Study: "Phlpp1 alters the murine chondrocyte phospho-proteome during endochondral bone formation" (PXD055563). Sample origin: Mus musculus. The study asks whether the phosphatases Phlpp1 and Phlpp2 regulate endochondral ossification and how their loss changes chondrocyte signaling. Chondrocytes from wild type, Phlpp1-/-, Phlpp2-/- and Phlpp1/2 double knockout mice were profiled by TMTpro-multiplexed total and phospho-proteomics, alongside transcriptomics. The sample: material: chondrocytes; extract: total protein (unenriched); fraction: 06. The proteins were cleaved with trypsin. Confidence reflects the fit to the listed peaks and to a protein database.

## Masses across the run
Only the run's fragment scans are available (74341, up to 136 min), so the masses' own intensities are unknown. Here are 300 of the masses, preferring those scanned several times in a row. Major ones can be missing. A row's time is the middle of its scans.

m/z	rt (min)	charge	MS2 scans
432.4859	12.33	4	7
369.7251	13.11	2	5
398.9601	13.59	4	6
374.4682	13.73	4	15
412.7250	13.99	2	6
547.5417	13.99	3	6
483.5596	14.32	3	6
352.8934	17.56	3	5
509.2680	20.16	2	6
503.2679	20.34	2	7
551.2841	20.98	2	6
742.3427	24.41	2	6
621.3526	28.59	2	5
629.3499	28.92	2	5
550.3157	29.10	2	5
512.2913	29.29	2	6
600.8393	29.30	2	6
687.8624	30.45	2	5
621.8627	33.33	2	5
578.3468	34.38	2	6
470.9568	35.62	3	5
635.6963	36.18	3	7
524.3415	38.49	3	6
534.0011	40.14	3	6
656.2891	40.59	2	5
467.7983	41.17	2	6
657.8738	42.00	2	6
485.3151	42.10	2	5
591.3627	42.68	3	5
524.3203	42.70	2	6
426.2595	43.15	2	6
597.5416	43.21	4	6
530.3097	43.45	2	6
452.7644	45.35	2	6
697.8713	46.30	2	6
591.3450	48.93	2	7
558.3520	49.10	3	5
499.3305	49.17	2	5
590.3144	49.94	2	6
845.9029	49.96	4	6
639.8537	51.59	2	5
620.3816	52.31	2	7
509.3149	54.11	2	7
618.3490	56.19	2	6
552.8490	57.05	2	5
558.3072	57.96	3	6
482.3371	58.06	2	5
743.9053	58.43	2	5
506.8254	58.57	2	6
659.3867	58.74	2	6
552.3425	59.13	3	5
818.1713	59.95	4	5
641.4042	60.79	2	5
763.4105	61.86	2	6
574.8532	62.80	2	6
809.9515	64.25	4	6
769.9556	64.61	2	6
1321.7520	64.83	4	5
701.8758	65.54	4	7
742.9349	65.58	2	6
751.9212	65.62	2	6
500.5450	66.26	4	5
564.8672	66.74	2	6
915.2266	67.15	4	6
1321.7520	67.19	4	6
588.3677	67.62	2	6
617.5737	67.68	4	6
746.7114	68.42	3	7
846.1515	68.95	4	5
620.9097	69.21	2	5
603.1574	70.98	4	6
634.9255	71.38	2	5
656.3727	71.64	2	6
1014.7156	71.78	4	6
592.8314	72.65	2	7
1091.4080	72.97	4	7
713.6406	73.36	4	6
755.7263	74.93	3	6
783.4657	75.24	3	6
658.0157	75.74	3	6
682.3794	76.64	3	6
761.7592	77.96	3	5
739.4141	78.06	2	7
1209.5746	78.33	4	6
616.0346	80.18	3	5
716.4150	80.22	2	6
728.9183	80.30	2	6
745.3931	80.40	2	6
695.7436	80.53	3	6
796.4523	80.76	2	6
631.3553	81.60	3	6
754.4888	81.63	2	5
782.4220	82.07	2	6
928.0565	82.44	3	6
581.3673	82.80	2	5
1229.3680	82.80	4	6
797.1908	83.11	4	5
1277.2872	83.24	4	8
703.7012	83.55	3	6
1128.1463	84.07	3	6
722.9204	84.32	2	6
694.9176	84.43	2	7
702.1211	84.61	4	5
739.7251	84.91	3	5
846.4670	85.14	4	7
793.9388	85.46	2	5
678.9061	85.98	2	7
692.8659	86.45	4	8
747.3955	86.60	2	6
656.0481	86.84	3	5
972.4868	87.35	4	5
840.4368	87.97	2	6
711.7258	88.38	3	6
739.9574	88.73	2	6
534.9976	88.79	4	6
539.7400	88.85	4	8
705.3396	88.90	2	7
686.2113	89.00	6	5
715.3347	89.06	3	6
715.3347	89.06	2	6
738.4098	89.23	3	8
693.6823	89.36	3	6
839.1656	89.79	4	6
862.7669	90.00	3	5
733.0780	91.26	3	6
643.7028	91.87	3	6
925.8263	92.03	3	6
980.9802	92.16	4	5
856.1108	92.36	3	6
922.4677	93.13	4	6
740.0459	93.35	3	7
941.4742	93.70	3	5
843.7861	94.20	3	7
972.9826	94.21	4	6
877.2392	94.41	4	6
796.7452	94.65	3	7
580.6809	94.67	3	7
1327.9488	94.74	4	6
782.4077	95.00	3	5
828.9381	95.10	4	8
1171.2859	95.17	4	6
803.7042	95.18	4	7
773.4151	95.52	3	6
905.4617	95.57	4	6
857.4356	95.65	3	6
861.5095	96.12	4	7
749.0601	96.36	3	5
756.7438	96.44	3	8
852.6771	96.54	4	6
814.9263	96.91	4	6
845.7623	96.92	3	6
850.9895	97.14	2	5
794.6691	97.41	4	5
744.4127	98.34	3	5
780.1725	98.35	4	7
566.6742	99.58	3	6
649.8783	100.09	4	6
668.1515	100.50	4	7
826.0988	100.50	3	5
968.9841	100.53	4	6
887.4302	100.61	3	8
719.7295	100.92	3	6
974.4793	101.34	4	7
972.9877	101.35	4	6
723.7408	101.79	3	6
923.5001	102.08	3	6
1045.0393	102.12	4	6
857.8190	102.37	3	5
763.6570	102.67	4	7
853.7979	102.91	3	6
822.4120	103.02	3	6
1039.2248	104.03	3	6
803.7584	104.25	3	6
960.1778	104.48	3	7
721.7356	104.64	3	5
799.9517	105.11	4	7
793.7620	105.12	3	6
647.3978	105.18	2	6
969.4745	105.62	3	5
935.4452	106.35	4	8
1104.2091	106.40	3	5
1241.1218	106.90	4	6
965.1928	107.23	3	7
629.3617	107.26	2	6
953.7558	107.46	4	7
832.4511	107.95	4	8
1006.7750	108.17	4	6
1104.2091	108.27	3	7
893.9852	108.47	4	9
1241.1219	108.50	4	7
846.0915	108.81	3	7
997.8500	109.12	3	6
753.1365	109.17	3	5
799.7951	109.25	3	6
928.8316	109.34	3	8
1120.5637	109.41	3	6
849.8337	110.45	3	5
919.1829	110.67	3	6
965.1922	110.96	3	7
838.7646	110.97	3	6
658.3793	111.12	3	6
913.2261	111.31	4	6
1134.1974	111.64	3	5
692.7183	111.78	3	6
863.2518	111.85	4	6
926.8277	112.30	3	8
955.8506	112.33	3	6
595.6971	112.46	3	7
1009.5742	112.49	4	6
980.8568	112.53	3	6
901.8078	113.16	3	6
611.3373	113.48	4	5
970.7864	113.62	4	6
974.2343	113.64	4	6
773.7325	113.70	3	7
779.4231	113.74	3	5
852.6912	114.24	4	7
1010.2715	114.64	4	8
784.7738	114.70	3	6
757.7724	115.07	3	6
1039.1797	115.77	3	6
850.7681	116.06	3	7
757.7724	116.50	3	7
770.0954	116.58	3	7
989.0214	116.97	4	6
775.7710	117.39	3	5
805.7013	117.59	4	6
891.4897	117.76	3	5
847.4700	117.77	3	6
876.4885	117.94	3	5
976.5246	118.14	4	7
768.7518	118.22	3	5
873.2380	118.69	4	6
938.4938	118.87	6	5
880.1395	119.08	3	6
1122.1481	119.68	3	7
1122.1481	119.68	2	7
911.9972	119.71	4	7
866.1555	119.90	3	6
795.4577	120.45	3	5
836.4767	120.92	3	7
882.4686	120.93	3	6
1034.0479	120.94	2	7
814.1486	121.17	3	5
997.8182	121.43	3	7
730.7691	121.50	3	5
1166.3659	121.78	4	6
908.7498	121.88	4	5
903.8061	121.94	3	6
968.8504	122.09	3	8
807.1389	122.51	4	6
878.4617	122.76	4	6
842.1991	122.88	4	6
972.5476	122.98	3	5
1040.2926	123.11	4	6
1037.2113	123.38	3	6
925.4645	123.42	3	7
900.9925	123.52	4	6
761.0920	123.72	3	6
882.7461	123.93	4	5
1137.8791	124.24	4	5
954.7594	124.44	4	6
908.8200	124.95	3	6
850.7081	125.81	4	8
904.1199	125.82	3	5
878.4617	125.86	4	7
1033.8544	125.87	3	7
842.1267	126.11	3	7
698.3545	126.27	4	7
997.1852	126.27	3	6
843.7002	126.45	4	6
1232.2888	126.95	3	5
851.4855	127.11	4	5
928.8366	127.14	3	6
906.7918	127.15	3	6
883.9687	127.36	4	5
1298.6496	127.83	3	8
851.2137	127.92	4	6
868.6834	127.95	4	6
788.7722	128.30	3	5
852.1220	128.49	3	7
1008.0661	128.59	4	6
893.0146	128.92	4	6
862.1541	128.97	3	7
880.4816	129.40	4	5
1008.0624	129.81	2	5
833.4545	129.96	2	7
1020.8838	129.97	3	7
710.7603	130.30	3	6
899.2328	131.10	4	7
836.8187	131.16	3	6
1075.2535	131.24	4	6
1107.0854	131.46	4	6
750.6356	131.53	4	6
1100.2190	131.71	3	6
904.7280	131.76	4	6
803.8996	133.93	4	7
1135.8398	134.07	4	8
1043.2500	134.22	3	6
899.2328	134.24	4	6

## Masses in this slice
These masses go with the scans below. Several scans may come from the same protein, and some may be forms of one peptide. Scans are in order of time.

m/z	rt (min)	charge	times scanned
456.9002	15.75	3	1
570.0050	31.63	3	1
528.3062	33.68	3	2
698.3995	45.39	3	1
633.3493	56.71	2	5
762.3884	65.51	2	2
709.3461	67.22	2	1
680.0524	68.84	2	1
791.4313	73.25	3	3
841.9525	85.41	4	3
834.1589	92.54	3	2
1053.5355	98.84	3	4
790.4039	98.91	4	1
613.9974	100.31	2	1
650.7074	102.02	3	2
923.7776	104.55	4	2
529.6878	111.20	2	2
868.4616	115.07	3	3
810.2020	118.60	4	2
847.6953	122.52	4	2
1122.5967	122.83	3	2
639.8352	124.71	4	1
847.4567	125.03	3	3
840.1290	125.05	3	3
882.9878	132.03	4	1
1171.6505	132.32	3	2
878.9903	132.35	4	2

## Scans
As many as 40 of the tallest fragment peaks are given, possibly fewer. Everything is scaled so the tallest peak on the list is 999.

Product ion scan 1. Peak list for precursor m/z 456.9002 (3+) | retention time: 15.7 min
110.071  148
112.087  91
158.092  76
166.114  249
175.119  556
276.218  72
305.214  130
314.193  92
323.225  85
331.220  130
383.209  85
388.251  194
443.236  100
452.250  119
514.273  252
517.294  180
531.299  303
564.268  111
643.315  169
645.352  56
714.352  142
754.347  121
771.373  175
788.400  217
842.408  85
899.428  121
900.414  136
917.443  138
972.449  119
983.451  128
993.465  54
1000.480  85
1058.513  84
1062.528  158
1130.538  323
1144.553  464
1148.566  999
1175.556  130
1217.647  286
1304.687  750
Interpreted peaks:
175.119  y1 +R
331.220  y2 +R
166.114  y2²⁺
531.299  y4 +AE
788.400  y6 +QE
917.443  y7 +E
452.250  b1 +[TMTpro]-M[Oxidation]
158.092  y1-NH3
314.193  y2-NH3
443.236  y3-NH3
514.273  y4-NH3
643.315  y5-NH3
771.373  y6-NH3
899.428  y7-H2O
900.414  y7-NH3
517.294  b2-CH4SO
645.352  b3-CH4SO
112.087  R-NH3 immonium
305.214  whole tag
Possible peptides:
  [TMTpro]-M[Oxidation]EQEAERR - 99%
Protein: RNA-binding protein 25 (Rbm25, B2RY56)

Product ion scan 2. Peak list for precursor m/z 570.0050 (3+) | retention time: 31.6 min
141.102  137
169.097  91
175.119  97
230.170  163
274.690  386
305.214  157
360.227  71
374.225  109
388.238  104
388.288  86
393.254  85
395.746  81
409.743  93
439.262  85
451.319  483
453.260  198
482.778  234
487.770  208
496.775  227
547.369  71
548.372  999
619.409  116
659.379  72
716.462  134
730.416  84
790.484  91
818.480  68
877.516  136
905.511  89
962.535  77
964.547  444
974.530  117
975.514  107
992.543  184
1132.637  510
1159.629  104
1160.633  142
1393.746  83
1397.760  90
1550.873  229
Interpreted peaks:
451.319  y1 +K[TMTpro]
548.372  y2 +P
274.690  y2²⁺
619.409  y3 +A
716.462  y4 +P
374.225  b5²⁺
818.480  b6 +A
409.743  b6²⁺
905.511  b7 +S
453.260  b7²⁺
992.543  b8 +S
496.775  b8²⁺
1160.633  b10 +PA
659.379  b4-NH3
730.416  b5-NH3
974.530  b8-H2O
975.514  b8-NH3
487.770  b8-H2O²⁺
790.484  a6
877.516  a7
964.547  a8
1132.637  a10
141.102  int PA-CO
169.097  int PA
305.214  whole tag
Possible peptides:
  [TMTpro]-RGASAASSPAPK[TMTpro] - 99%
Protein: H1.10 linker histone (H1f10, A0A991ENW0)

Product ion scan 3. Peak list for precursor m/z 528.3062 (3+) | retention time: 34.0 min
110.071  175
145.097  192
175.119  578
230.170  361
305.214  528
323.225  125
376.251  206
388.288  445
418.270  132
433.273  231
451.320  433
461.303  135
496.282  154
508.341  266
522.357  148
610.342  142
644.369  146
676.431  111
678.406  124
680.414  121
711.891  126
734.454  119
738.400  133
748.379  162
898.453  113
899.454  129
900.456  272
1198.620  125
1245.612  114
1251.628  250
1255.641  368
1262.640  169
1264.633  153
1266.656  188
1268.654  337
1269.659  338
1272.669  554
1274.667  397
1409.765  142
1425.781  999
Interpreted peaks:
175.119  y1 +R
418.270  y4²⁺ +EVK[TMTpro]
376.251  b1 +[TMTpro]-A
748.379  b4 +QED
305.214  whole tag
Possible peptides:
  [TMTpro]-AQEDEVK[TMTpro]R - 90%
Protein: Sec1 family domain-containing protein 1 (Scfd1, Q8BRF7)

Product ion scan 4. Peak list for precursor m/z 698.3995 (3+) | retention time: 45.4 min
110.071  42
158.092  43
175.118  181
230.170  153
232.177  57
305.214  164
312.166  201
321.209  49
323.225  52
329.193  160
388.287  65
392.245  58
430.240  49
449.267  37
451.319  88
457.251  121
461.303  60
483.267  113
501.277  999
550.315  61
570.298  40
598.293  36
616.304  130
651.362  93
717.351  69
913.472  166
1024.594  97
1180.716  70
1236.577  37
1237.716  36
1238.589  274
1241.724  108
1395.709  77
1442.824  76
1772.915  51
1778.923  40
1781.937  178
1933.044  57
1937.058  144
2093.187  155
Interpreted peaks:
175.118  y1 +R
329.193  y3 +PG
430.240  y4 +T
501.277  y5 +A
616.304  y6 +N[Deamidated]
717.351  y7 +T
913.472  y9 +PV
1442.824  y11 +PK[TMTpro]
392.245  b1 +[TMTpro]-S
449.267  b2 +G
550.315  b3 +T
651.362  b4 +T
1180.716  b6 +PK[TMTpro]
158.092  y1-NH3
312.166  y3-NH3
483.267  y5-H2O
598.293  y6-H2O
2093.187  precursor
305.214  whole tag
Possible peptides:
  [TMTpro]-SGTTPK[TMTpro]PVTN[Deamidated]ATPGR - 99%
Protein: Cell division cycle 5-like protein (Cdc5l, Q6A068)

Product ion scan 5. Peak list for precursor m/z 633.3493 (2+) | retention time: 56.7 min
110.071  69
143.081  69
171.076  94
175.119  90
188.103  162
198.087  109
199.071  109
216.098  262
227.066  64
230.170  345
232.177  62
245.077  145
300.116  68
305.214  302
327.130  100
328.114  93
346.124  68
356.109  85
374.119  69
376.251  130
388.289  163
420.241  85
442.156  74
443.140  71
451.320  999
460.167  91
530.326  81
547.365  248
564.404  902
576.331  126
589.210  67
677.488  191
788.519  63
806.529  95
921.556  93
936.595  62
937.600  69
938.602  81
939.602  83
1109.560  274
Interpreted peaks:
451.320  y1 +K[TMTpro]
564.404  y2 +L
677.488  y3 +I
806.529  y4 +E
921.556  y5 +D
576.331  y7²⁺ +TE
216.098  b2 +NT
460.167  b4 +ED
589.210  b5 +E
788.519  y4-H2O
198.087  b2-H2O
199.071  b2-NH3
327.130  b3-H2O
328.114  b3-NH3
442.156  b4-H2O
443.140  b4-NH3
188.103  a2
227.066  int ED-H2O
245.077  int ED
346.124  int TED
356.109  int EDE-H2O
374.119  int EDE
305.214  whole tag
Possible peptides:
  NTEDEILK[TMTpro] - 99%
Protein: Cell division cycle 5-like protein (Cdc5l, Q6A068)

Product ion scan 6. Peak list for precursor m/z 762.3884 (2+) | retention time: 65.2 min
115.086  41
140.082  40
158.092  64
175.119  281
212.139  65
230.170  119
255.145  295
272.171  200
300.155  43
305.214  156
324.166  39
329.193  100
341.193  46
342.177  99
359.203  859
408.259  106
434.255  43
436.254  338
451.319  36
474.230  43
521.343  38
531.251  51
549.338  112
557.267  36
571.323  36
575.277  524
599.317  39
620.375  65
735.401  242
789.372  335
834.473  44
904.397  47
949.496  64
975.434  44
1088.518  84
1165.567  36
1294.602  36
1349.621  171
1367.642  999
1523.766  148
Interpreted peaks:
175.119  y1 +R
272.171  y2 +P
359.203  y3 +S
474.230  y4 +D
575.277  y5 +T
789.372  y7 +VD
904.397  y8 +D
975.434  y9 +A
1088.518  y10 +I
436.254  b1 +[TMTpro]-M
549.338  b2 +I
620.375  b3 +A
735.401  b4 +D
834.473  b5 +V
949.496  b6 +D
1165.567  b8 +TD
158.092  y1-NH3
255.145  y2-NH3
341.193  y3-H2O
342.177  y3-NH3
557.267  y5-H2O
408.259  a1
521.343  a2
1523.766  precursor
300.155  int IAD
305.214  whole tag
Possible peptides:
  [TMTpro]-MIADVDTDSPR - 99%
Protein: Apoptosis regulator BAX (Bax, Q07813)

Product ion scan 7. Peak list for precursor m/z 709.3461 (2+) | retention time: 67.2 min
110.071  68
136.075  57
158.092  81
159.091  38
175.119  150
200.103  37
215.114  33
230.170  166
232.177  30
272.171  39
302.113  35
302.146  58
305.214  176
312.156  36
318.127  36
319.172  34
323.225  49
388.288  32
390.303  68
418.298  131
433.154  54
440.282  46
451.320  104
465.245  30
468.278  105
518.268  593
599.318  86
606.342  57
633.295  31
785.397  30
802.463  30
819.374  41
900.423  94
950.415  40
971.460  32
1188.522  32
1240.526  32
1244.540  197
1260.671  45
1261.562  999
Interpreted peaks:
175.119  y1 +R
319.172  y3 +SG
518.268  y5 +AQ
633.295  y6 +D
819.374  y7 +W
950.415  y8 +M
468.278  b1 +[TMTpro]-Y
599.318  b2 +M
785.397  b3 +W
900.423  b4 +D
971.460  b5 +A
158.092  y1-NH3
215.114  y2-NH3
302.146  y3-NH3
440.282  a1
433.154  int MWD
136.075  Y immonium
159.091  W immonium
305.214  whole tag
Possible peptides:
  [TMTpro]-YMWDAQSGR - 99%
Protein: mRNA turnover protein 4 homolog (Mrto4, Q9D0I8)

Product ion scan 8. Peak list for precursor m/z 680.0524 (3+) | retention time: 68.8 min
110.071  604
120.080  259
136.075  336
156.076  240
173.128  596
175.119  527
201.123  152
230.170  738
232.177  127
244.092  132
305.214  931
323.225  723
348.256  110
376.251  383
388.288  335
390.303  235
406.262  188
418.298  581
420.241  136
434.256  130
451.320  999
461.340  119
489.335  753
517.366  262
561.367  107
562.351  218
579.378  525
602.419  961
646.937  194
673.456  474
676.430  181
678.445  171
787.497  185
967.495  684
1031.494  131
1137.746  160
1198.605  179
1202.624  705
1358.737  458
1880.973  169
Interpreted peaks:
451.320  y1 +K[TMTpro]
579.378  y2 +Q
678.445  y3 +V
376.251  b1 +[TMTpro]-A
489.335  b2 +L
602.419  b3 +L
673.456  b4 +A
787.497  b5 +N
561.367  y2-H2O
562.351  y2-NH3
348.256  a1
461.340  a2
305.214  whole tag
Possible peptides:
  [TMTpro]-ALLANQDSDQVQK[TMTpro] - 99%
Protein: Serine--tRNA ligase, mitochondrial (Sars2, Q9JJL8)

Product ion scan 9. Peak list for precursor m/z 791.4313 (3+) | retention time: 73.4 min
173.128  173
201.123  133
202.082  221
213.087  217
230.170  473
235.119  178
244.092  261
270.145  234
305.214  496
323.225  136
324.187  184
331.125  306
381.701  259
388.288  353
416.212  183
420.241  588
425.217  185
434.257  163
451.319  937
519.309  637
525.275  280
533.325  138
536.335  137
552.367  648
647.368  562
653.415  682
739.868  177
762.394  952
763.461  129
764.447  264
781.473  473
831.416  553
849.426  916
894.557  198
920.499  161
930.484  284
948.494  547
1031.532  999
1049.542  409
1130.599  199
Interpreted peaks:
451.319  y1 +K[TMTpro]
552.367  y2 +T
653.415  y3 +T
781.473  y4 +Q
894.557  y5 +I
420.241  b1 +[TMTpro]-D
519.309  b2 +V
647.368  b3 +Q
762.394  b4 +D
849.426  b5 +S
948.494  b6 +V
1049.542  b7 +T
763.461  y4-H2O
764.447  y4-NH3
831.416  b5-H2O
930.484  b6-H2O
1031.532  b7-H2O
1130.599  b8-H2O
920.499  a6
173.128  int VT-CO
201.123  int VT
202.082  int SN
244.092  int QD
331.125  int QDS
305.214  whole tag
Possible peptides:
  [TMTpro]-DVQDSVTVSNEIQTTK[TMTpro] - 99%
Protein: a variant or close relative of F-actin-capping protein subunit alpha-1 (Capza1, P47753)

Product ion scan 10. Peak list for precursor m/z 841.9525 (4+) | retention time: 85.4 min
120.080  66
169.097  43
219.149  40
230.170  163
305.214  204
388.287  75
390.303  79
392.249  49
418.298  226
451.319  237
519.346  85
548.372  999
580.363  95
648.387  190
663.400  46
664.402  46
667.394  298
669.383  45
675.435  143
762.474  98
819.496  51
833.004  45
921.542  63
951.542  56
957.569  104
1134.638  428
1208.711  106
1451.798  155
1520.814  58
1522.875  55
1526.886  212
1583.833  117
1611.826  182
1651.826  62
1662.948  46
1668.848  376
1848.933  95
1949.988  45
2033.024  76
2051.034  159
Interpreted peaks:
451.319  y1 +K[TMTpro]
580.363  y2 +E
667.394  y3 +S
951.542  y6 +GNI
418.298  b1 +[TMTpro]-L
1208.711  b5
669.383  b6²⁺ +E
1451.798  b7 +N
1611.826  b8 +C[Carbamidomethyl]
1668.848  b9 +G
762.474  y4-H2O
1651.826  b9-NH3
1848.933  b11-H2O
1949.988  b12-H2O
2051.034  b13-H2O
390.303  a1
1583.833  a8
120.080  F immonium
305.214  whole tag
Possible peptides:
  [TMTpro]-LK[TMTpro]ENDENC[Carbamidomethyl]GPTTTVFVGNISEK[TMTpro] - 90%
Protein: RNA-binding protein 25 (Rbm25, B2RY56)

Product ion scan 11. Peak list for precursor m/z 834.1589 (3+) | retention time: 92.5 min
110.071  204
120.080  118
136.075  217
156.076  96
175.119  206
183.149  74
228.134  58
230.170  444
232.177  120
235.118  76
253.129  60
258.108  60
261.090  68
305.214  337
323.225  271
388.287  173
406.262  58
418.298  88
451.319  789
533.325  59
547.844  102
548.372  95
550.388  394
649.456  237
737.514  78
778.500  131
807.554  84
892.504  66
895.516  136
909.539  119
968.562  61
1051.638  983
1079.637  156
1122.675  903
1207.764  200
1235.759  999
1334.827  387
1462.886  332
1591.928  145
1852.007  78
Interpreted peaks:
451.319  y1 +K[TMTpro]
550.388  y2 +V
649.456  y3 +V
778.500  y4 +E
909.539  y5 +M
737.514  b1 +[TMTpro]-K[TMTpro]
1051.638  b4 +AQD
1122.675  b5 +A
1235.759  b6 +L
1334.827  b7 +V
1462.886  b8 +Q
1591.928  b9 +E
1852.007  b11 +ME
892.504  y5-NH3
1207.764  a6
228.134  int VQ
258.108  int QE
261.090  int EM
305.214  whole tag
Possible peptides:
  [TMTpro]-K[TMTpro]AQDALVQEMEVVK[TMTpro] - 99%
Protein: Cell division cycle 5-like protein (Cdc5l, Q6A068)

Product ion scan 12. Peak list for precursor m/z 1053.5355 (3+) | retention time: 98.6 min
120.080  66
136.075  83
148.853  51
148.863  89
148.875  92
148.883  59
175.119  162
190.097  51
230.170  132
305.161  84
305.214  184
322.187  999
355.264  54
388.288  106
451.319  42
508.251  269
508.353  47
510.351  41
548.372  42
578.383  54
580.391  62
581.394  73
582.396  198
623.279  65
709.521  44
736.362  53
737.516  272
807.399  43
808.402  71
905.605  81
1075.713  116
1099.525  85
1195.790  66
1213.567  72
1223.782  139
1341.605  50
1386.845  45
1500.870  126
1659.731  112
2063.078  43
Interpreted peaks:
175.119  y1 +R
322.187  y2 +F
508.251  y4 +AD
623.279  y5 +D
736.362  y6 +L
807.399  y7 +A
1341.605  y11
737.516  b1 +[TMTpro]-K[TMTpro]
905.605  b3 +PA
1075.713  b5 +LG
1500.870  b8 +FYD
305.161  y2-NH3
709.521  a1
120.080  F immonium
136.075  Y immonium
305.214  whole tag
Possible peptides:
  [TMTpro]-K[TMTpro]PALGFYDTSEENYQALDADFR - 99%
Protein: Cell division cycle 5-like protein (Cdc5l, Q6A068)

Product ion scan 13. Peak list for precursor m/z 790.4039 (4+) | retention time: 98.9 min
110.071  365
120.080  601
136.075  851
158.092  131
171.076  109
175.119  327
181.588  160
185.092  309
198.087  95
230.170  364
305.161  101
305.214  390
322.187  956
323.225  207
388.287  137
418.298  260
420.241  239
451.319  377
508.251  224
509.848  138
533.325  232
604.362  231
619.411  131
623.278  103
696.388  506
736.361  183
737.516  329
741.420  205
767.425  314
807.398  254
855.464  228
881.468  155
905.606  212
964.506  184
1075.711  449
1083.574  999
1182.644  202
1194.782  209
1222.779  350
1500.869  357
Same neutral mass as scan 12, at another charge and at about the same time. Shared peaks include scan 12's b5, b8, y1, y2, y4, y5, y6 and y7.
Interpreted peaks:
175.119  y1 +R
322.187  y2 +F
508.251  y4 +AD
623.278  y5 +D
736.361  y6 +L
807.398  y7 +A
737.516  b1 +[TMTpro]-K[TMTpro]
905.606  b3 +PA
509.848  b4²⁺ +L
1075.711  b5 +G
1222.779  b6 +F
1500.869  b8 +YD
158.092  y1-NH3
305.161  y2-NH3
1194.782  a6
120.080  F immonium
136.075  Y immonium
305.214  whole tag
Possible peptides:
  [TMTpro]-K[TMTpro]PALGFYDTSEENYQALDADFR - 99%
Protein: Cell division cycle 5-like protein (Cdc5l, Q6A068)

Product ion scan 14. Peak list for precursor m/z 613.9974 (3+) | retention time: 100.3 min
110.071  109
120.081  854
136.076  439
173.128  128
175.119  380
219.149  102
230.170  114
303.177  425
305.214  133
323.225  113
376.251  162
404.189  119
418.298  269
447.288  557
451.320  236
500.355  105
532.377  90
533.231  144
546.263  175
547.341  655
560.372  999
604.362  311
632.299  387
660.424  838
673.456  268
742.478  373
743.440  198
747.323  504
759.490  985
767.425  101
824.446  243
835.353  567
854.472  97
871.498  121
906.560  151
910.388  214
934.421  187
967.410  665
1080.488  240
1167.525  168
Interpreted peaks:
175.119  y1 +R
303.177  y2 +Q
546.263  y4 +QD
835.353  y7 +SSD
934.421  y8 +V
418.298  b1 +[TMTpro]-L
547.341  b2 +E
660.424  b3 +I
759.490  b4 +V
906.560  b5 +F
120.081  F immonium
305.214  whole tag
Possible peptides:
  [TMTpro]-LEIVFVSSDQDQR - 99%
Protein: Nucleoredoxin (Nxn, P97346)

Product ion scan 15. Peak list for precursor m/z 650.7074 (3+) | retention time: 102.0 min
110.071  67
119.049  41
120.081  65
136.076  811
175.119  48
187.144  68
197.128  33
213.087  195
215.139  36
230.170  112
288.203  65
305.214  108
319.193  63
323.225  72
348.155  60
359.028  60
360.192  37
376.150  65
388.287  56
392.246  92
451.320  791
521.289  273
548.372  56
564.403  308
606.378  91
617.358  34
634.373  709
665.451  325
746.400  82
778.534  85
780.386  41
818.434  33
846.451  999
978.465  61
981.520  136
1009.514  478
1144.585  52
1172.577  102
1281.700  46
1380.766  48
Interpreted peaks:
451.320  y1 +K[TMTpro]
564.403  y2 +I
665.451  y3 +T
778.534  y4 +L
392.246  b1 +[TMTpro]-S
521.289  b2 +E
634.373  b3 +L
846.451  b5 +PD
1009.514  b6 +Y
1172.577  b7 +Y
606.378  a3
981.520  a6
1144.585  a7
187.144  int LT-CO
197.128  int LT-H2O
213.087  int PD
215.139  int LT
376.150  int PDY
136.076  Y immonium
305.214  whole tag
Possible peptides:
  [TMTpro]-SELPDYYLTIK[TMTpro] - 99%
Protein: Protein polybromo-1 (Pbrm1, F8VQD1)

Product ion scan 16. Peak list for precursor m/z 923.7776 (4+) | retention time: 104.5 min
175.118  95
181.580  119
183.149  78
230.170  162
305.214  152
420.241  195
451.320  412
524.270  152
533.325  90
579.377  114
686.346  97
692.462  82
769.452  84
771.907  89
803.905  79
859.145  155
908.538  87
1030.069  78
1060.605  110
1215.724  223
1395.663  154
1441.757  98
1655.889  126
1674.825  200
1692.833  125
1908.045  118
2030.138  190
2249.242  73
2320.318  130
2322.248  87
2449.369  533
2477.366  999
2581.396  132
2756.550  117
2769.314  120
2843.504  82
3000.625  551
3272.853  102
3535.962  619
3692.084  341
Interpreted peaks:
451.320  y1 +K[TMTpro]
579.377  y2 +Q
692.462  y3 +L
908.538  y5 +TD
1215.724  y8 +PPL
3272.853  y26
420.241  b1 +[TMTpro]-D
533.325  b2 +L
1441.757  b10
771.907  b11²⁺ +T
1655.889  b12 +I
2249.242  b17
2477.366  b19 +VE
3000.625  b24
769.452  b4-NH3
1908.045  b14-NH3
2449.369  a19
3692.084  precursor
524.270  int PPLTD
305.214  whole tag
Possible peptides:
  [TMTpro]-DLPRPSEVNETILRPLNVEPPLTDLQK[TMTpro] - 90%
Protein: Cell division cycle 5-like protein (Cdc5l, Q6A068)

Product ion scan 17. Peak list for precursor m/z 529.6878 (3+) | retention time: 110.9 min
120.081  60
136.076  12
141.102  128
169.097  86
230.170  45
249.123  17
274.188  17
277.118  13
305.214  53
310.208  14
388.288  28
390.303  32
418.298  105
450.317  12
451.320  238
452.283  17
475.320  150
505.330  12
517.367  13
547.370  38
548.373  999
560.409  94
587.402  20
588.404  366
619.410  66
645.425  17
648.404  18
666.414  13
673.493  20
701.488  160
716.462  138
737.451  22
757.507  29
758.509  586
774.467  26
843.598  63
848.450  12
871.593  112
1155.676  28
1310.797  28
Interpreted peaks:
451.320  y1 +K[TMTpro]
548.373  y2 +P
619.410  y3 +A
310.208  y3²⁺
716.462  y4 +P
418.298  b1 +[TMTpro]-L
475.320  b2 +G
588.404  b3 +L
701.488  b4 +L
758.509  b5 +G
871.593  b6 +L
390.303  a1
560.409  a3
673.493  a4
843.598  a6
141.102  int PA-CO
169.097  int PA
305.214  whole tag
Possible peptides:
  [TMTpro]-LGLLGLPAPK[TMTpro] - 99%
Protein: Cell division cycle 5-like protein (Cdc5l, Q6A068)

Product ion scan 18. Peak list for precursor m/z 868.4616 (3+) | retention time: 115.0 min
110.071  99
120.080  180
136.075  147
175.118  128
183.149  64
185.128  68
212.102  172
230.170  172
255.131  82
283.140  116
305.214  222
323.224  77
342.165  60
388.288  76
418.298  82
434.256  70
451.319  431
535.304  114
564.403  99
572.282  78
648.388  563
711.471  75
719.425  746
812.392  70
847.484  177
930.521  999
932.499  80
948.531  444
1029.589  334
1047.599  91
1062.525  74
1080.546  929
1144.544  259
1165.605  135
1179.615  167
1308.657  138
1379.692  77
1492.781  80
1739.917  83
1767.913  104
Interpreted peaks:
175.118  y1 +R
572.282  y4 +SYF
1144.544  y9
434.256  b1 +[TMTpro]-E
535.304  b2 +T
648.388  b3 +L
719.425  b4 +A
847.484  b5 +Q
948.531  b6 +T
1047.599  b7 +V
1080.546  y9-CH4SO
1179.615  y10-CH4SO
1308.657  y11-CH4SO
1379.692  y12-CH4SO
1492.781  y13-CH4SO
930.521  b6-H2O
1029.589  b7-H2O
185.128  int LA
120.080  F immonium
136.075  Y immonium
305.214  whole tag
Possible peptides:
  [TMTpro]-ETLAQTVLAEVPTQM[Oxidation]VSYFR - 99%
Protein: Copine-1 (Cpne1, Q8C166)

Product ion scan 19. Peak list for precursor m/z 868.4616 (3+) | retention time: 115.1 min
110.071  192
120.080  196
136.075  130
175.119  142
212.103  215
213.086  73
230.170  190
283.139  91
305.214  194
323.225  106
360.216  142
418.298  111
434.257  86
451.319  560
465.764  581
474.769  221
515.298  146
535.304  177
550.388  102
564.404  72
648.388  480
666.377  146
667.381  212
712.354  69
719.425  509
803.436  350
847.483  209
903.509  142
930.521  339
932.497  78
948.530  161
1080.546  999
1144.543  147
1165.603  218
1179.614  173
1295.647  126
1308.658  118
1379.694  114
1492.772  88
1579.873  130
The same precursor as scan 18 and at about the same time. Shared peaks include that scan's b1, b2, b3, b4, b5, b6, y1 and y9.
Interpreted peaks:
175.119  y1 +R
1144.543  y9
434.257  b1 +[TMTpro]-E
535.304  b2 +T
648.388  b3 +L
719.425  b4 +A
847.483  b5 +Q
948.530  b6 +T
1080.546  y9-CH4SO
1179.614  y10-CH4SO
1308.658  y11-CH4SO
1379.694  y12-CH4SO
1492.772  y13-CH4SO
930.521  b6-H2O
120.080  F immonium
136.075  Y immonium
305.214  whole tag
Possible peptides:
  [TMTpro]-ETLAQTVLAEVPTQM[Oxidation]VSYFR - 90%
Protein: Copine-1 (Cpne1, Q8C166)

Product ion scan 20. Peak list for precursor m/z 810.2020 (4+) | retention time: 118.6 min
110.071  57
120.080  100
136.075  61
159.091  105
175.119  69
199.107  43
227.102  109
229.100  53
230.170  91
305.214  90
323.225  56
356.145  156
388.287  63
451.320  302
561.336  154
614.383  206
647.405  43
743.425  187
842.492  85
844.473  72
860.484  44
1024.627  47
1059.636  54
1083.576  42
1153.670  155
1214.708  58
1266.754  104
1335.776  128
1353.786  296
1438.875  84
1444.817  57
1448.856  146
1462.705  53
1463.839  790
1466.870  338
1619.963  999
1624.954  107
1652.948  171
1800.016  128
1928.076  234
Interpreted peaks:
451.320  y1 +K[TMTpro]
614.383  y2 +Y
743.425  y3 +E
842.492  y4 +V
1024.627  b4
1153.670  b5 +E
1266.754  b6 +I
1353.786  b7 +S
1466.870  b8 +L
1652.948  b9 +W
1800.016  b10 +F
1928.076  b11 +Q
1335.776  b7-H2O
1448.856  b8-H2O
1438.875  a8
1624.954  a9
199.107  int PE-CO
227.102  int PE
356.145  int PEE
120.080  F immonium
136.075  Y immonium
159.091  W immonium
305.214  whole tag
Possible peptides:
  [TMTpro]-SAEK[TMTpro]EISLWFQPEELVEYK[TMTpro] - 99%
Protein: Nucleoside diphosphate kinase A (Nme1, P15532)

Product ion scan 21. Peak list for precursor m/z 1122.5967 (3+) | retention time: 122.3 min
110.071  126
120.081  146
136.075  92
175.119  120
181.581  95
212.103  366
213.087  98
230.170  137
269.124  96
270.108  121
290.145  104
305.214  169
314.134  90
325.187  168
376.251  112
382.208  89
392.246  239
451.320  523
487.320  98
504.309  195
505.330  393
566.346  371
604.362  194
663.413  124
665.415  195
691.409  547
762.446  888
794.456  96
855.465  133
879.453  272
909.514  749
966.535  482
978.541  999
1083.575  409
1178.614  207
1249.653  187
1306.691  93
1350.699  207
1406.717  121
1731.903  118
Interpreted peaks:
451.320  y1 +K[TMTpro]
566.346  y2 +D
665.415  y3 +V
794.456  y4 +E
978.541  y6 +PS
392.246  b1 +[TMTpro]-S
505.330  b2 +I
691.409  b3 +W
762.446  b4 +A
909.514  b5 +F
966.535  b6 +G
1178.614  b8 +PD
1249.653  b9 +A
1350.699  b10 +T
1731.903  b14
487.320  b2-H2O
663.413  a3
212.103  int PN
213.087  int PD
269.124  int GPN
270.108  int GPD
314.134  int PSE
325.187  int PNI
382.208  int GPNI
120.081  F immonium
305.214  whole tag
Possible peptides:
  [TMTpro]-SIWAFGPDATGPNILVDDTLPSEVDK[TMTpro] - 99%
Protein: 116 kDa U5 small nuclear ribonucleoprotein component (Eftud2, O08810)

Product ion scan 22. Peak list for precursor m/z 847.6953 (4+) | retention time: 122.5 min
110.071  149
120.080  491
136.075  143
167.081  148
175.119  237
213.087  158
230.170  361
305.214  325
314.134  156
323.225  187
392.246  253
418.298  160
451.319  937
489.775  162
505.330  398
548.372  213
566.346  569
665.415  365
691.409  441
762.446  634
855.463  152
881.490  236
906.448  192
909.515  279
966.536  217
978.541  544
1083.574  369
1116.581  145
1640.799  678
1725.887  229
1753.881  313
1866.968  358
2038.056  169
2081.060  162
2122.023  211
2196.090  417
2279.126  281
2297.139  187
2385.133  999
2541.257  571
Interpreted peaks: nothing assigned
Possible peptides: no peptide assigned

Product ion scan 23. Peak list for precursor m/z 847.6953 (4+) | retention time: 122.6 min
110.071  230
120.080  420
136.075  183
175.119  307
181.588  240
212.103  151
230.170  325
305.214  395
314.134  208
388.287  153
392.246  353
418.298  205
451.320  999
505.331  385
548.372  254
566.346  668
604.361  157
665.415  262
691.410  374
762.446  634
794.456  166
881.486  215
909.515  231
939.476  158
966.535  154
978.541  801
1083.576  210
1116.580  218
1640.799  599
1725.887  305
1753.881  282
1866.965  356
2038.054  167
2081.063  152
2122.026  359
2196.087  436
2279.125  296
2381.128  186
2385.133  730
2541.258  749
Against scan 21, the neutral mass is about 21.98 Da heavier. Shared peaks include scan 21's b4, b5, b6, y1, y2, y3, y4 and y6. Shifted by that mass: that scan's b14 to 1753.881.
Interpreted peaks:
451.320  y1 +K[TMTpro]
566.346  y2 +D
665.415  y3 +V
794.456  y4 +E
881.486  y5 +S
978.541  y6 +P
392.246  b1 +[TMTpro]-S
505.331  b2 +I
691.410  b3 +W
762.446  b4 +A
909.515  b5 +F
966.535  b6 +G
1640.799  b13
1753.881  b14 +I
1866.965  b15 +L
2081.063  b17 +VD
2196.087  b18 +D
2279.125  b19-H2O
1725.887  a14
212.103  int PN
314.134  int PSE
120.080  F immonium
305.214  whole tag
Possible peptides:
  [TMTpro]-SIWAFGPDATGPNILVDDTLPSEVDK[TMTpro] with a sodium ion in place of a proton (+21.982 Da); the site is not settled - 90%
Protein: 116 kDa U5 small nuclear ribonucleoprotein component (Eftud2, O08810)

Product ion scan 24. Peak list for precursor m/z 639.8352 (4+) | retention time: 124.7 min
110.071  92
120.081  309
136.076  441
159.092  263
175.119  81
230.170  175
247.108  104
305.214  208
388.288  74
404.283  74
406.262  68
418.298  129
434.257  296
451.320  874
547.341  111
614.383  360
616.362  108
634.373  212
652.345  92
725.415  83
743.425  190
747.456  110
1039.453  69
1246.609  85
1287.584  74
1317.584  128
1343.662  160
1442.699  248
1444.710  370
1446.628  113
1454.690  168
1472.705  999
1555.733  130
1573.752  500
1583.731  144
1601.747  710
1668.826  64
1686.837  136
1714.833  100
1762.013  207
Interpreted peaks: nothing assigned
Possible peptides: no peptide assigned

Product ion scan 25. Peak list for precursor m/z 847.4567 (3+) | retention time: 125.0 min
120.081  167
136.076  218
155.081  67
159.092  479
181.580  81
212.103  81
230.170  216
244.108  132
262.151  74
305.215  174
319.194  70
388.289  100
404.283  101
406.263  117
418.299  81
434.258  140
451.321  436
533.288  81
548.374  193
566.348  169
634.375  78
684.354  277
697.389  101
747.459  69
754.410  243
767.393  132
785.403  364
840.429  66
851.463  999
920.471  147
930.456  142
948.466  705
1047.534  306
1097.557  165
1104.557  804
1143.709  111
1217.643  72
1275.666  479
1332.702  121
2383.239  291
Interpreted peaks:
451.321  y1 +K[TMTpro]
1332.702  y8
434.258  b1 +[TMTpro]-E
634.375  b3 +IS
747.459  b4 +L
1217.643  y7-H2O
406.263  a1
120.081  F immonium
136.076  Y immonium
159.092  W immonium
305.215  whole tag
Possible peptides:
  [TMTpro]-EISLWFQPEELVEYK[TMTpro] and a sodium ion in place of a proton (+21.982 Da), position not fixed by the fragments - 40%
Protein: Nucleoside diphosphate kinase A (Nme1, P15532), if the peptide is right

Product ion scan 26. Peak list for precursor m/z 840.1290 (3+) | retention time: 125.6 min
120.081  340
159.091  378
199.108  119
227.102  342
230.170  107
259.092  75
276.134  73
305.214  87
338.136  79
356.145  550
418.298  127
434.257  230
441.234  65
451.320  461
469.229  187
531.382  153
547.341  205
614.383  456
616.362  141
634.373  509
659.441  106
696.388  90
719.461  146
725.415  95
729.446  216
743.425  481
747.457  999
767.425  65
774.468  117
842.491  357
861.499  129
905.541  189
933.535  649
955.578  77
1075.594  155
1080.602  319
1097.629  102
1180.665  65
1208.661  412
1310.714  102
Compared with scan 20, the neutral mass is about 719.41 Da lighter. Shared peaks include scan 20's y1, y2, y3 and y4. Shifted by that mass: that scan's b5 to 434.257 (b1 here), b6 to 547.341 (b2 here), b7 to 634.373 (b3 here), b8 to 747.457 (b4 here), b9 to 933.535 (b5 here).
Interpreted peaks:
451.320  y1 +K[TMTpro]
614.383  y2 +Y
743.425  y3 +E
842.491  y4 +V
955.578  y5 +L
1310.714  y8 +PEE
434.257  b1 +[TMTpro]-E
547.341  b2 +I
634.373  b3 +S
747.457  b4 +L
933.535  b5 +W
1080.602  b6 +F
1208.661  b7 +Q
725.415  y3-H2O
616.362  b3-H2O
729.446  b4-H2O
719.461  a4
905.541  a5
1180.665  a7
199.108  int PE-CO
227.102  int PE
259.092  int EE
276.134  int FQ
338.136  int PEE-H2O
356.145  int PEE
469.229  int PEEL
120.081  F immonium
159.091  W immonium
305.214  whole tag
Possible peptides:
  [TMTpro]-EISLWFQPEELVEYK[TMTpro] - 99%
Protein: Nucleoside diphosphate kinase A (Nme1, P15532)

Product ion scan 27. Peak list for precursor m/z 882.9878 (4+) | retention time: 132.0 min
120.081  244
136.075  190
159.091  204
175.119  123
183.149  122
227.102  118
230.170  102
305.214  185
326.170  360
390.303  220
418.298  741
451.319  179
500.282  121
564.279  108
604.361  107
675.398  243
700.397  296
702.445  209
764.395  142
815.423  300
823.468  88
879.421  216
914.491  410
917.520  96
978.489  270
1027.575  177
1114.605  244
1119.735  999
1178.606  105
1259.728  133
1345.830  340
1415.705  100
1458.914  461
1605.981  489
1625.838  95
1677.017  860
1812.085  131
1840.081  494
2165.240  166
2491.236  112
Interpreted peaks:
175.119  y1 +R
564.279  y4 +LM[Oxidation]E
764.395  y6 +SI
879.421  y7 +D
978.489  y8 +V
1178.606  y10 +SI
418.298  b1 +[TMTpro]-I
1119.735  b5
1345.830  b7 +PE
1458.914  b8 +L
1605.981  b9 +F
1677.017  b10 +A
1840.081  b11 +Y
2165.240  b14 +PLD
500.282  y4-CH4SO
700.397  y6-CH4SO
815.423  y7-CH4SO
914.491  y8-CH4SO
1027.575  y9-CH4SO
1114.605  y10-CH4SO
1415.705  y12-CH4SO
390.303  a1
1812.085  a11
227.102  int PE
326.170  int PLD
702.445  int PTAK[TMTpro]
120.081  F immonium
136.075  Y immonium
159.091  W immonium
305.214  whole tag
Possible peptides:
  [TMTpro]-IPTAK[TMTpro]PELFAYPLDWSIVDSILM[Oxidation]ER - 99%
Protein: RNA-binding protein 25 (Rbm25, B2RY56)

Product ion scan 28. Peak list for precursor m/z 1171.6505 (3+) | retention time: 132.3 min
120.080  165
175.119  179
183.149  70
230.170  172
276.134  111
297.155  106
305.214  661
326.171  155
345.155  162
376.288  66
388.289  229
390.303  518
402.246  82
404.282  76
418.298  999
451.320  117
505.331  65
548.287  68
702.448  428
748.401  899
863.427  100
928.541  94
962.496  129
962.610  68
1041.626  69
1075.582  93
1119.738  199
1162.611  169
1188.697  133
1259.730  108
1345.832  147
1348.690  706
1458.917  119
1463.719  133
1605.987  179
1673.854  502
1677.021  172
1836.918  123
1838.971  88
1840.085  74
Compared with scan 27, this peptide measures about 15.99 Da lighter. The peaks in common include scan 27's b1, b5, b7, b8, b9, b10, b11 and y1. Moved by the same mass: that scan's y4 to 548.287, y6 to 748.401, y7 to 863.427, y8 to 962.496, y10 to 1162.611.
Interpreted peaks:
175.119  y1 +R
548.287  y4 +LME
748.401  y6 +SI
863.427  y7 +D
962.496  y8 +V
1075.582  y9 +I
1162.611  y10 +S
1348.690  y11 +W
1463.719  y12 +D
1673.854  y14 +PL
1836.918  y15 +Y
418.298  b1 +[TMTpro]-I
1119.738  b5
1345.832  b7 +PE
1458.917  b8 +L
1605.987  b9 +F
1677.021  b10 +A
1840.085  b11 +Y
390.303  a1
326.171  int PLD
702.448  int PTAK[TMTpro]
928.541  int PTAK[TMTpro]PE
120.080  F immonium
305.214  whole tag
Possible peptides:
  [TMTpro]-IPTAK[TMTpro]PELFAYPLDWSIVDSILMER - 99%
Protein: RNA-binding protein 25 (Rbm25, B2RY56)

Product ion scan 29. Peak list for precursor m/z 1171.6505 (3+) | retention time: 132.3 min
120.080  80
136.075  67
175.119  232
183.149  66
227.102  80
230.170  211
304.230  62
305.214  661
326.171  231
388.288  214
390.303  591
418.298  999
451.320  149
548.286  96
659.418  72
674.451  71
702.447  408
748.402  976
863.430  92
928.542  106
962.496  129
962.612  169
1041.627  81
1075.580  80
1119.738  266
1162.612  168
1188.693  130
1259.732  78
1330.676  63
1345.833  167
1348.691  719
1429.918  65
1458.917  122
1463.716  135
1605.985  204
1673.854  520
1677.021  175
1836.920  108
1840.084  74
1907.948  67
Same precursor as scan 28 and at about the same time. The peaks in common include that scan's y7, y8, y9, y10, y11, y12, y14 and y15.
Interpreted peaks:
175.119  y1 +R
548.286  y4 +LME
748.402  y6 +SI
863.430  y7 +D
962.496  y8 +V
1075.580  y9 +I
1162.612  y10 +S
1348.691  y11 +W
1463.716  y12 +D
1673.854  y14 +PL
1836.920  y15 +Y
1907.948  y16 +A
418.298  b1 +[TMTpro]-I
1119.738  b5
1345.833  b7 +PE
1458.917  b8 +L
1605.985  b9 +F
1677.021  b10 +A
1840.084  b11 +Y
1330.676  y11-H2O
390.303  a1
227.102  int PE
326.171  int PLD
702.447  int PTAK[TMTpro]
928.542  int PTAK[TMTpro]PE
120.080  F immonium
136.075  Y immonium
305.214  whole tag
Possible peptides:
  [TMTpro]-IPTAK[TMTpro]PELFAYPLDWSIVDSILMER - 99%
Protein: RNA-binding protein 25 (Rbm25, B2RY56)

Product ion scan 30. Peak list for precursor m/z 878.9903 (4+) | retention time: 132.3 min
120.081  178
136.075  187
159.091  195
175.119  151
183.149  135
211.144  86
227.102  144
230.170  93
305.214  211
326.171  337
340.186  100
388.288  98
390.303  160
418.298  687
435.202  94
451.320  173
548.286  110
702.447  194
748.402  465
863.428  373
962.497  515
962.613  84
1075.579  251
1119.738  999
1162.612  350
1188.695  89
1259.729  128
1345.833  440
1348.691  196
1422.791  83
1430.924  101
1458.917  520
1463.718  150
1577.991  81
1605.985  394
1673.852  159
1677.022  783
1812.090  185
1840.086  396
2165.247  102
The same neutral mass as scan 28, at another charge and at about the same time. Shared peaks include that scan's y6, y7, y8, y9, y10, y11, y12 and y14.
Interpreted peaks:
175.119  y1 +R
435.202  y3 +ME
548.286  y4 +L
748.402  y6 +SI
863.428  y7 +D
962.497  y8 +V
1075.579  y9 +I
1162.612  y10 +S
1348.691  y11 +W
1463.718  y12 +D
1673.852  y14 +PL
418.298  b1 +[TMTpro]-I
1119.738  b5
1345.833  b7 +PE
1458.917  b8 +L
1605.985  b9 +F
1677.022  b10 +A
1840.086  b11 +Y
2165.247  b14 +PLD
390.303  a1
1430.924  a8
1577.991  a9
1812.090  a11
183.149  int PL-CO
211.144  int PL
227.102  int PE
326.171  int PLD
340.186  int PEL
702.447  int PTAK[TMTpro]
120.081  F immonium
136.075  Y immonium
159.091  W immonium
305.214  whole tag
Possible peptides:
  [TMTpro]-IPTAK[TMTpro]PELFAYPLDWSIVDSILMER - 99%
Protein: RNA-binding protein 25 (Rbm25, B2RY56)

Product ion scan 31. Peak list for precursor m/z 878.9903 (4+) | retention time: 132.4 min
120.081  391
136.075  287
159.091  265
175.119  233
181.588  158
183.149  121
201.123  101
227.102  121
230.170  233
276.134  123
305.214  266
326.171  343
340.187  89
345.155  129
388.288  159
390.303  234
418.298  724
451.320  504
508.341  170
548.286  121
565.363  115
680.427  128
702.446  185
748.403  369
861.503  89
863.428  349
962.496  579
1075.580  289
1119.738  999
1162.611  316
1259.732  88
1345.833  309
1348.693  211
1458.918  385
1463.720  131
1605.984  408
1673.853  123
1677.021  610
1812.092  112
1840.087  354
The same precursor as scan 30 and at about the same time. Shared peaks include scan 30's y6, y7, y8, y9, y10, y11, y12 and y14.
Interpreted peaks:
175.119  y1 +R
548.286  y4 +LME
748.403  y6 +SI
863.428  y7 +D
962.496  y8 +V
1075.580  y9 +I
1162.611  y10 +S
1348.693  y11 +W
1463.720  y12 +D
1673.853  y14 +PL
418.298  b1 +[TMTpro]-I
1119.738  b5
1345.833  b7 +PE
1458.918  b8 +L
1605.984  b9 +F
1677.021  b10 +A
1840.087  b11 +Y
390.303  a1
1812.092  a11
201.123  int SI
227.102  int PE
326.171  int PLD
340.187  int PEL
702.446  int PTAK[TMTpro]
120.081  F immonium
136.075  Y immonium
159.091  W immonium
305.214  whole tag
Possible peptides:
  [TMTpro]-IPTAK[TMTpro]PELFAYPLDWSIVDSILMER - 99%
Protein: RNA-binding protein 25 (Rbm25, B2RY56)

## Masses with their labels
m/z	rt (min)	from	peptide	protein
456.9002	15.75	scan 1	[TMTpro]-M[Oxidation]EQEAERR	Rbm25
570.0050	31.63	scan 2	[TMTpro]-RGASAASSPAPK[TMTpro]	H1f10
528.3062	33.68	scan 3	[TMTpro]-AQEDEVK[TMTpro]R	Scfd1
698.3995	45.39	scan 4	[TMTpro]-SGTTPK[TMTpro]PVTN[Deamidated]ATPGR	Cdc5l
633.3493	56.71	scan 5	NTEDEILK[TMTpro]	Cdc5l
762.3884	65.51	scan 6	[TMTpro]-MIADVDTDSPR	Bax
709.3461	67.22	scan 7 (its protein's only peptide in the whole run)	[TMTpro]-YMWDAQSGR	Mrto4 (rests on one peptide)
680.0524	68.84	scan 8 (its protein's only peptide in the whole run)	[TMTpro]-ALLANQDSDQVQK[TMTpro]	Sars2 (rests on one peptide)
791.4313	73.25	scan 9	[TMTpro]-DVQDSVTVSNEIQTTK[TMTpro]	a variant or close relative of Capza1
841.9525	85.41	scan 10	[TMTpro]-LK[TMTpro]ENDENC[Carbamidomethyl]GPTTTVFVGNISEK[TMTpro]	Rbm25
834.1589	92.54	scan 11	[TMTpro]-K[TMTpro]AQDALVQEMEVVK[TMTpro]	Cdc5l
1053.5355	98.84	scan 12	[TMTpro]-K[TMTpro]PALGFYDTSEENYQALDADFR	Cdc5l
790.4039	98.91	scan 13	[TMTpro]-K[TMTpro]PALGFYDTSEENYQALDADFR	Cdc5l
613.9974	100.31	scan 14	[TMTpro]-LEIVFVSSDQDQR	Nxn
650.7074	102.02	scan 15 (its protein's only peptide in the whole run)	[TMTpro]-SELPDYYLTIK[TMTpro]	Pbrm1 (rests on one peptide)
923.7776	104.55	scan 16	[TMTpro]-DLPRPSEVNETILRPLNVEPPLTDLQK[TMTpro]	Cdc5l
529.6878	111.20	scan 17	[TMTpro]-LGLLGLPAPK[TMTpro]	Cdc5l
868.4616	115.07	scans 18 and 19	[TMTpro]-ETLAQTVLAEVPTQM[Oxidation]VSYFR	Cpne1
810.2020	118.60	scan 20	[TMTpro]-SAEK[TMTpro]EISLWFQPEELVEYK[TMTpro]	Nme1
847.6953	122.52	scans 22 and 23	[TMTpro]-SIWAFGPDATGPNILVDDTLPSEVDK[TMTpro] with a sodium ion in place of a proton (+21.982 Da); the site is not settled	Eftud2
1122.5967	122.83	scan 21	[TMTpro]-SIWAFGPDATGPNILVDDTLPSEVDK[TMTpro]	Eftud2
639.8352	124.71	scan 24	unlabelled	-
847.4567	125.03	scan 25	[TMTpro]-EISLWFQPEELVEYK[TMTpro] plus a sodium ion in place of a proton (+21.982 Da), site not determined (only a guess)	Nme1, if the peptide is right
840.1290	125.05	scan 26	[TMTpro]-EISLWFQPEELVEYK[TMTpro]	Nme1
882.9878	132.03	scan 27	[TMTpro]-IPTAK[TMTpro]PELFAYPLDWSIVDSILM[Oxidation]ER	Rbm25
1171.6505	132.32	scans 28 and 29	[TMTpro]-IPTAK[TMTpro]PELFAYPLDWSIVDSILMER	Rbm25
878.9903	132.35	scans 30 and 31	[TMTpro]-IPTAK[TMTpro]PELFAYPLDWSIVDSILMER	Rbm25

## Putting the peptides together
- Scans 1, 10, 27, 28, 29, 30 and 31: 3 peptides of RNA-binding protein 25 (Rbm25, B2RY56). These scans cover residues 76-97, 560-567 and 740-764 of its 838 residues.
- Scans 4, 5, 11, 12, 13, 16 and 17: 6 peptides of Cell division cycle 5-like protein (Cdc5l, Q6A068). These scans cover residues 13-20, 219-240, 427-441, 478-487, 544-570 and 631-644 of its 802 residues.
- Scans 20 and 26: 2 peptides of Nucleoside diphosphate kinase A (Nme1, P15532). These scans cover residues 125-143 of its 152 residues. Scan 25 may belong here too.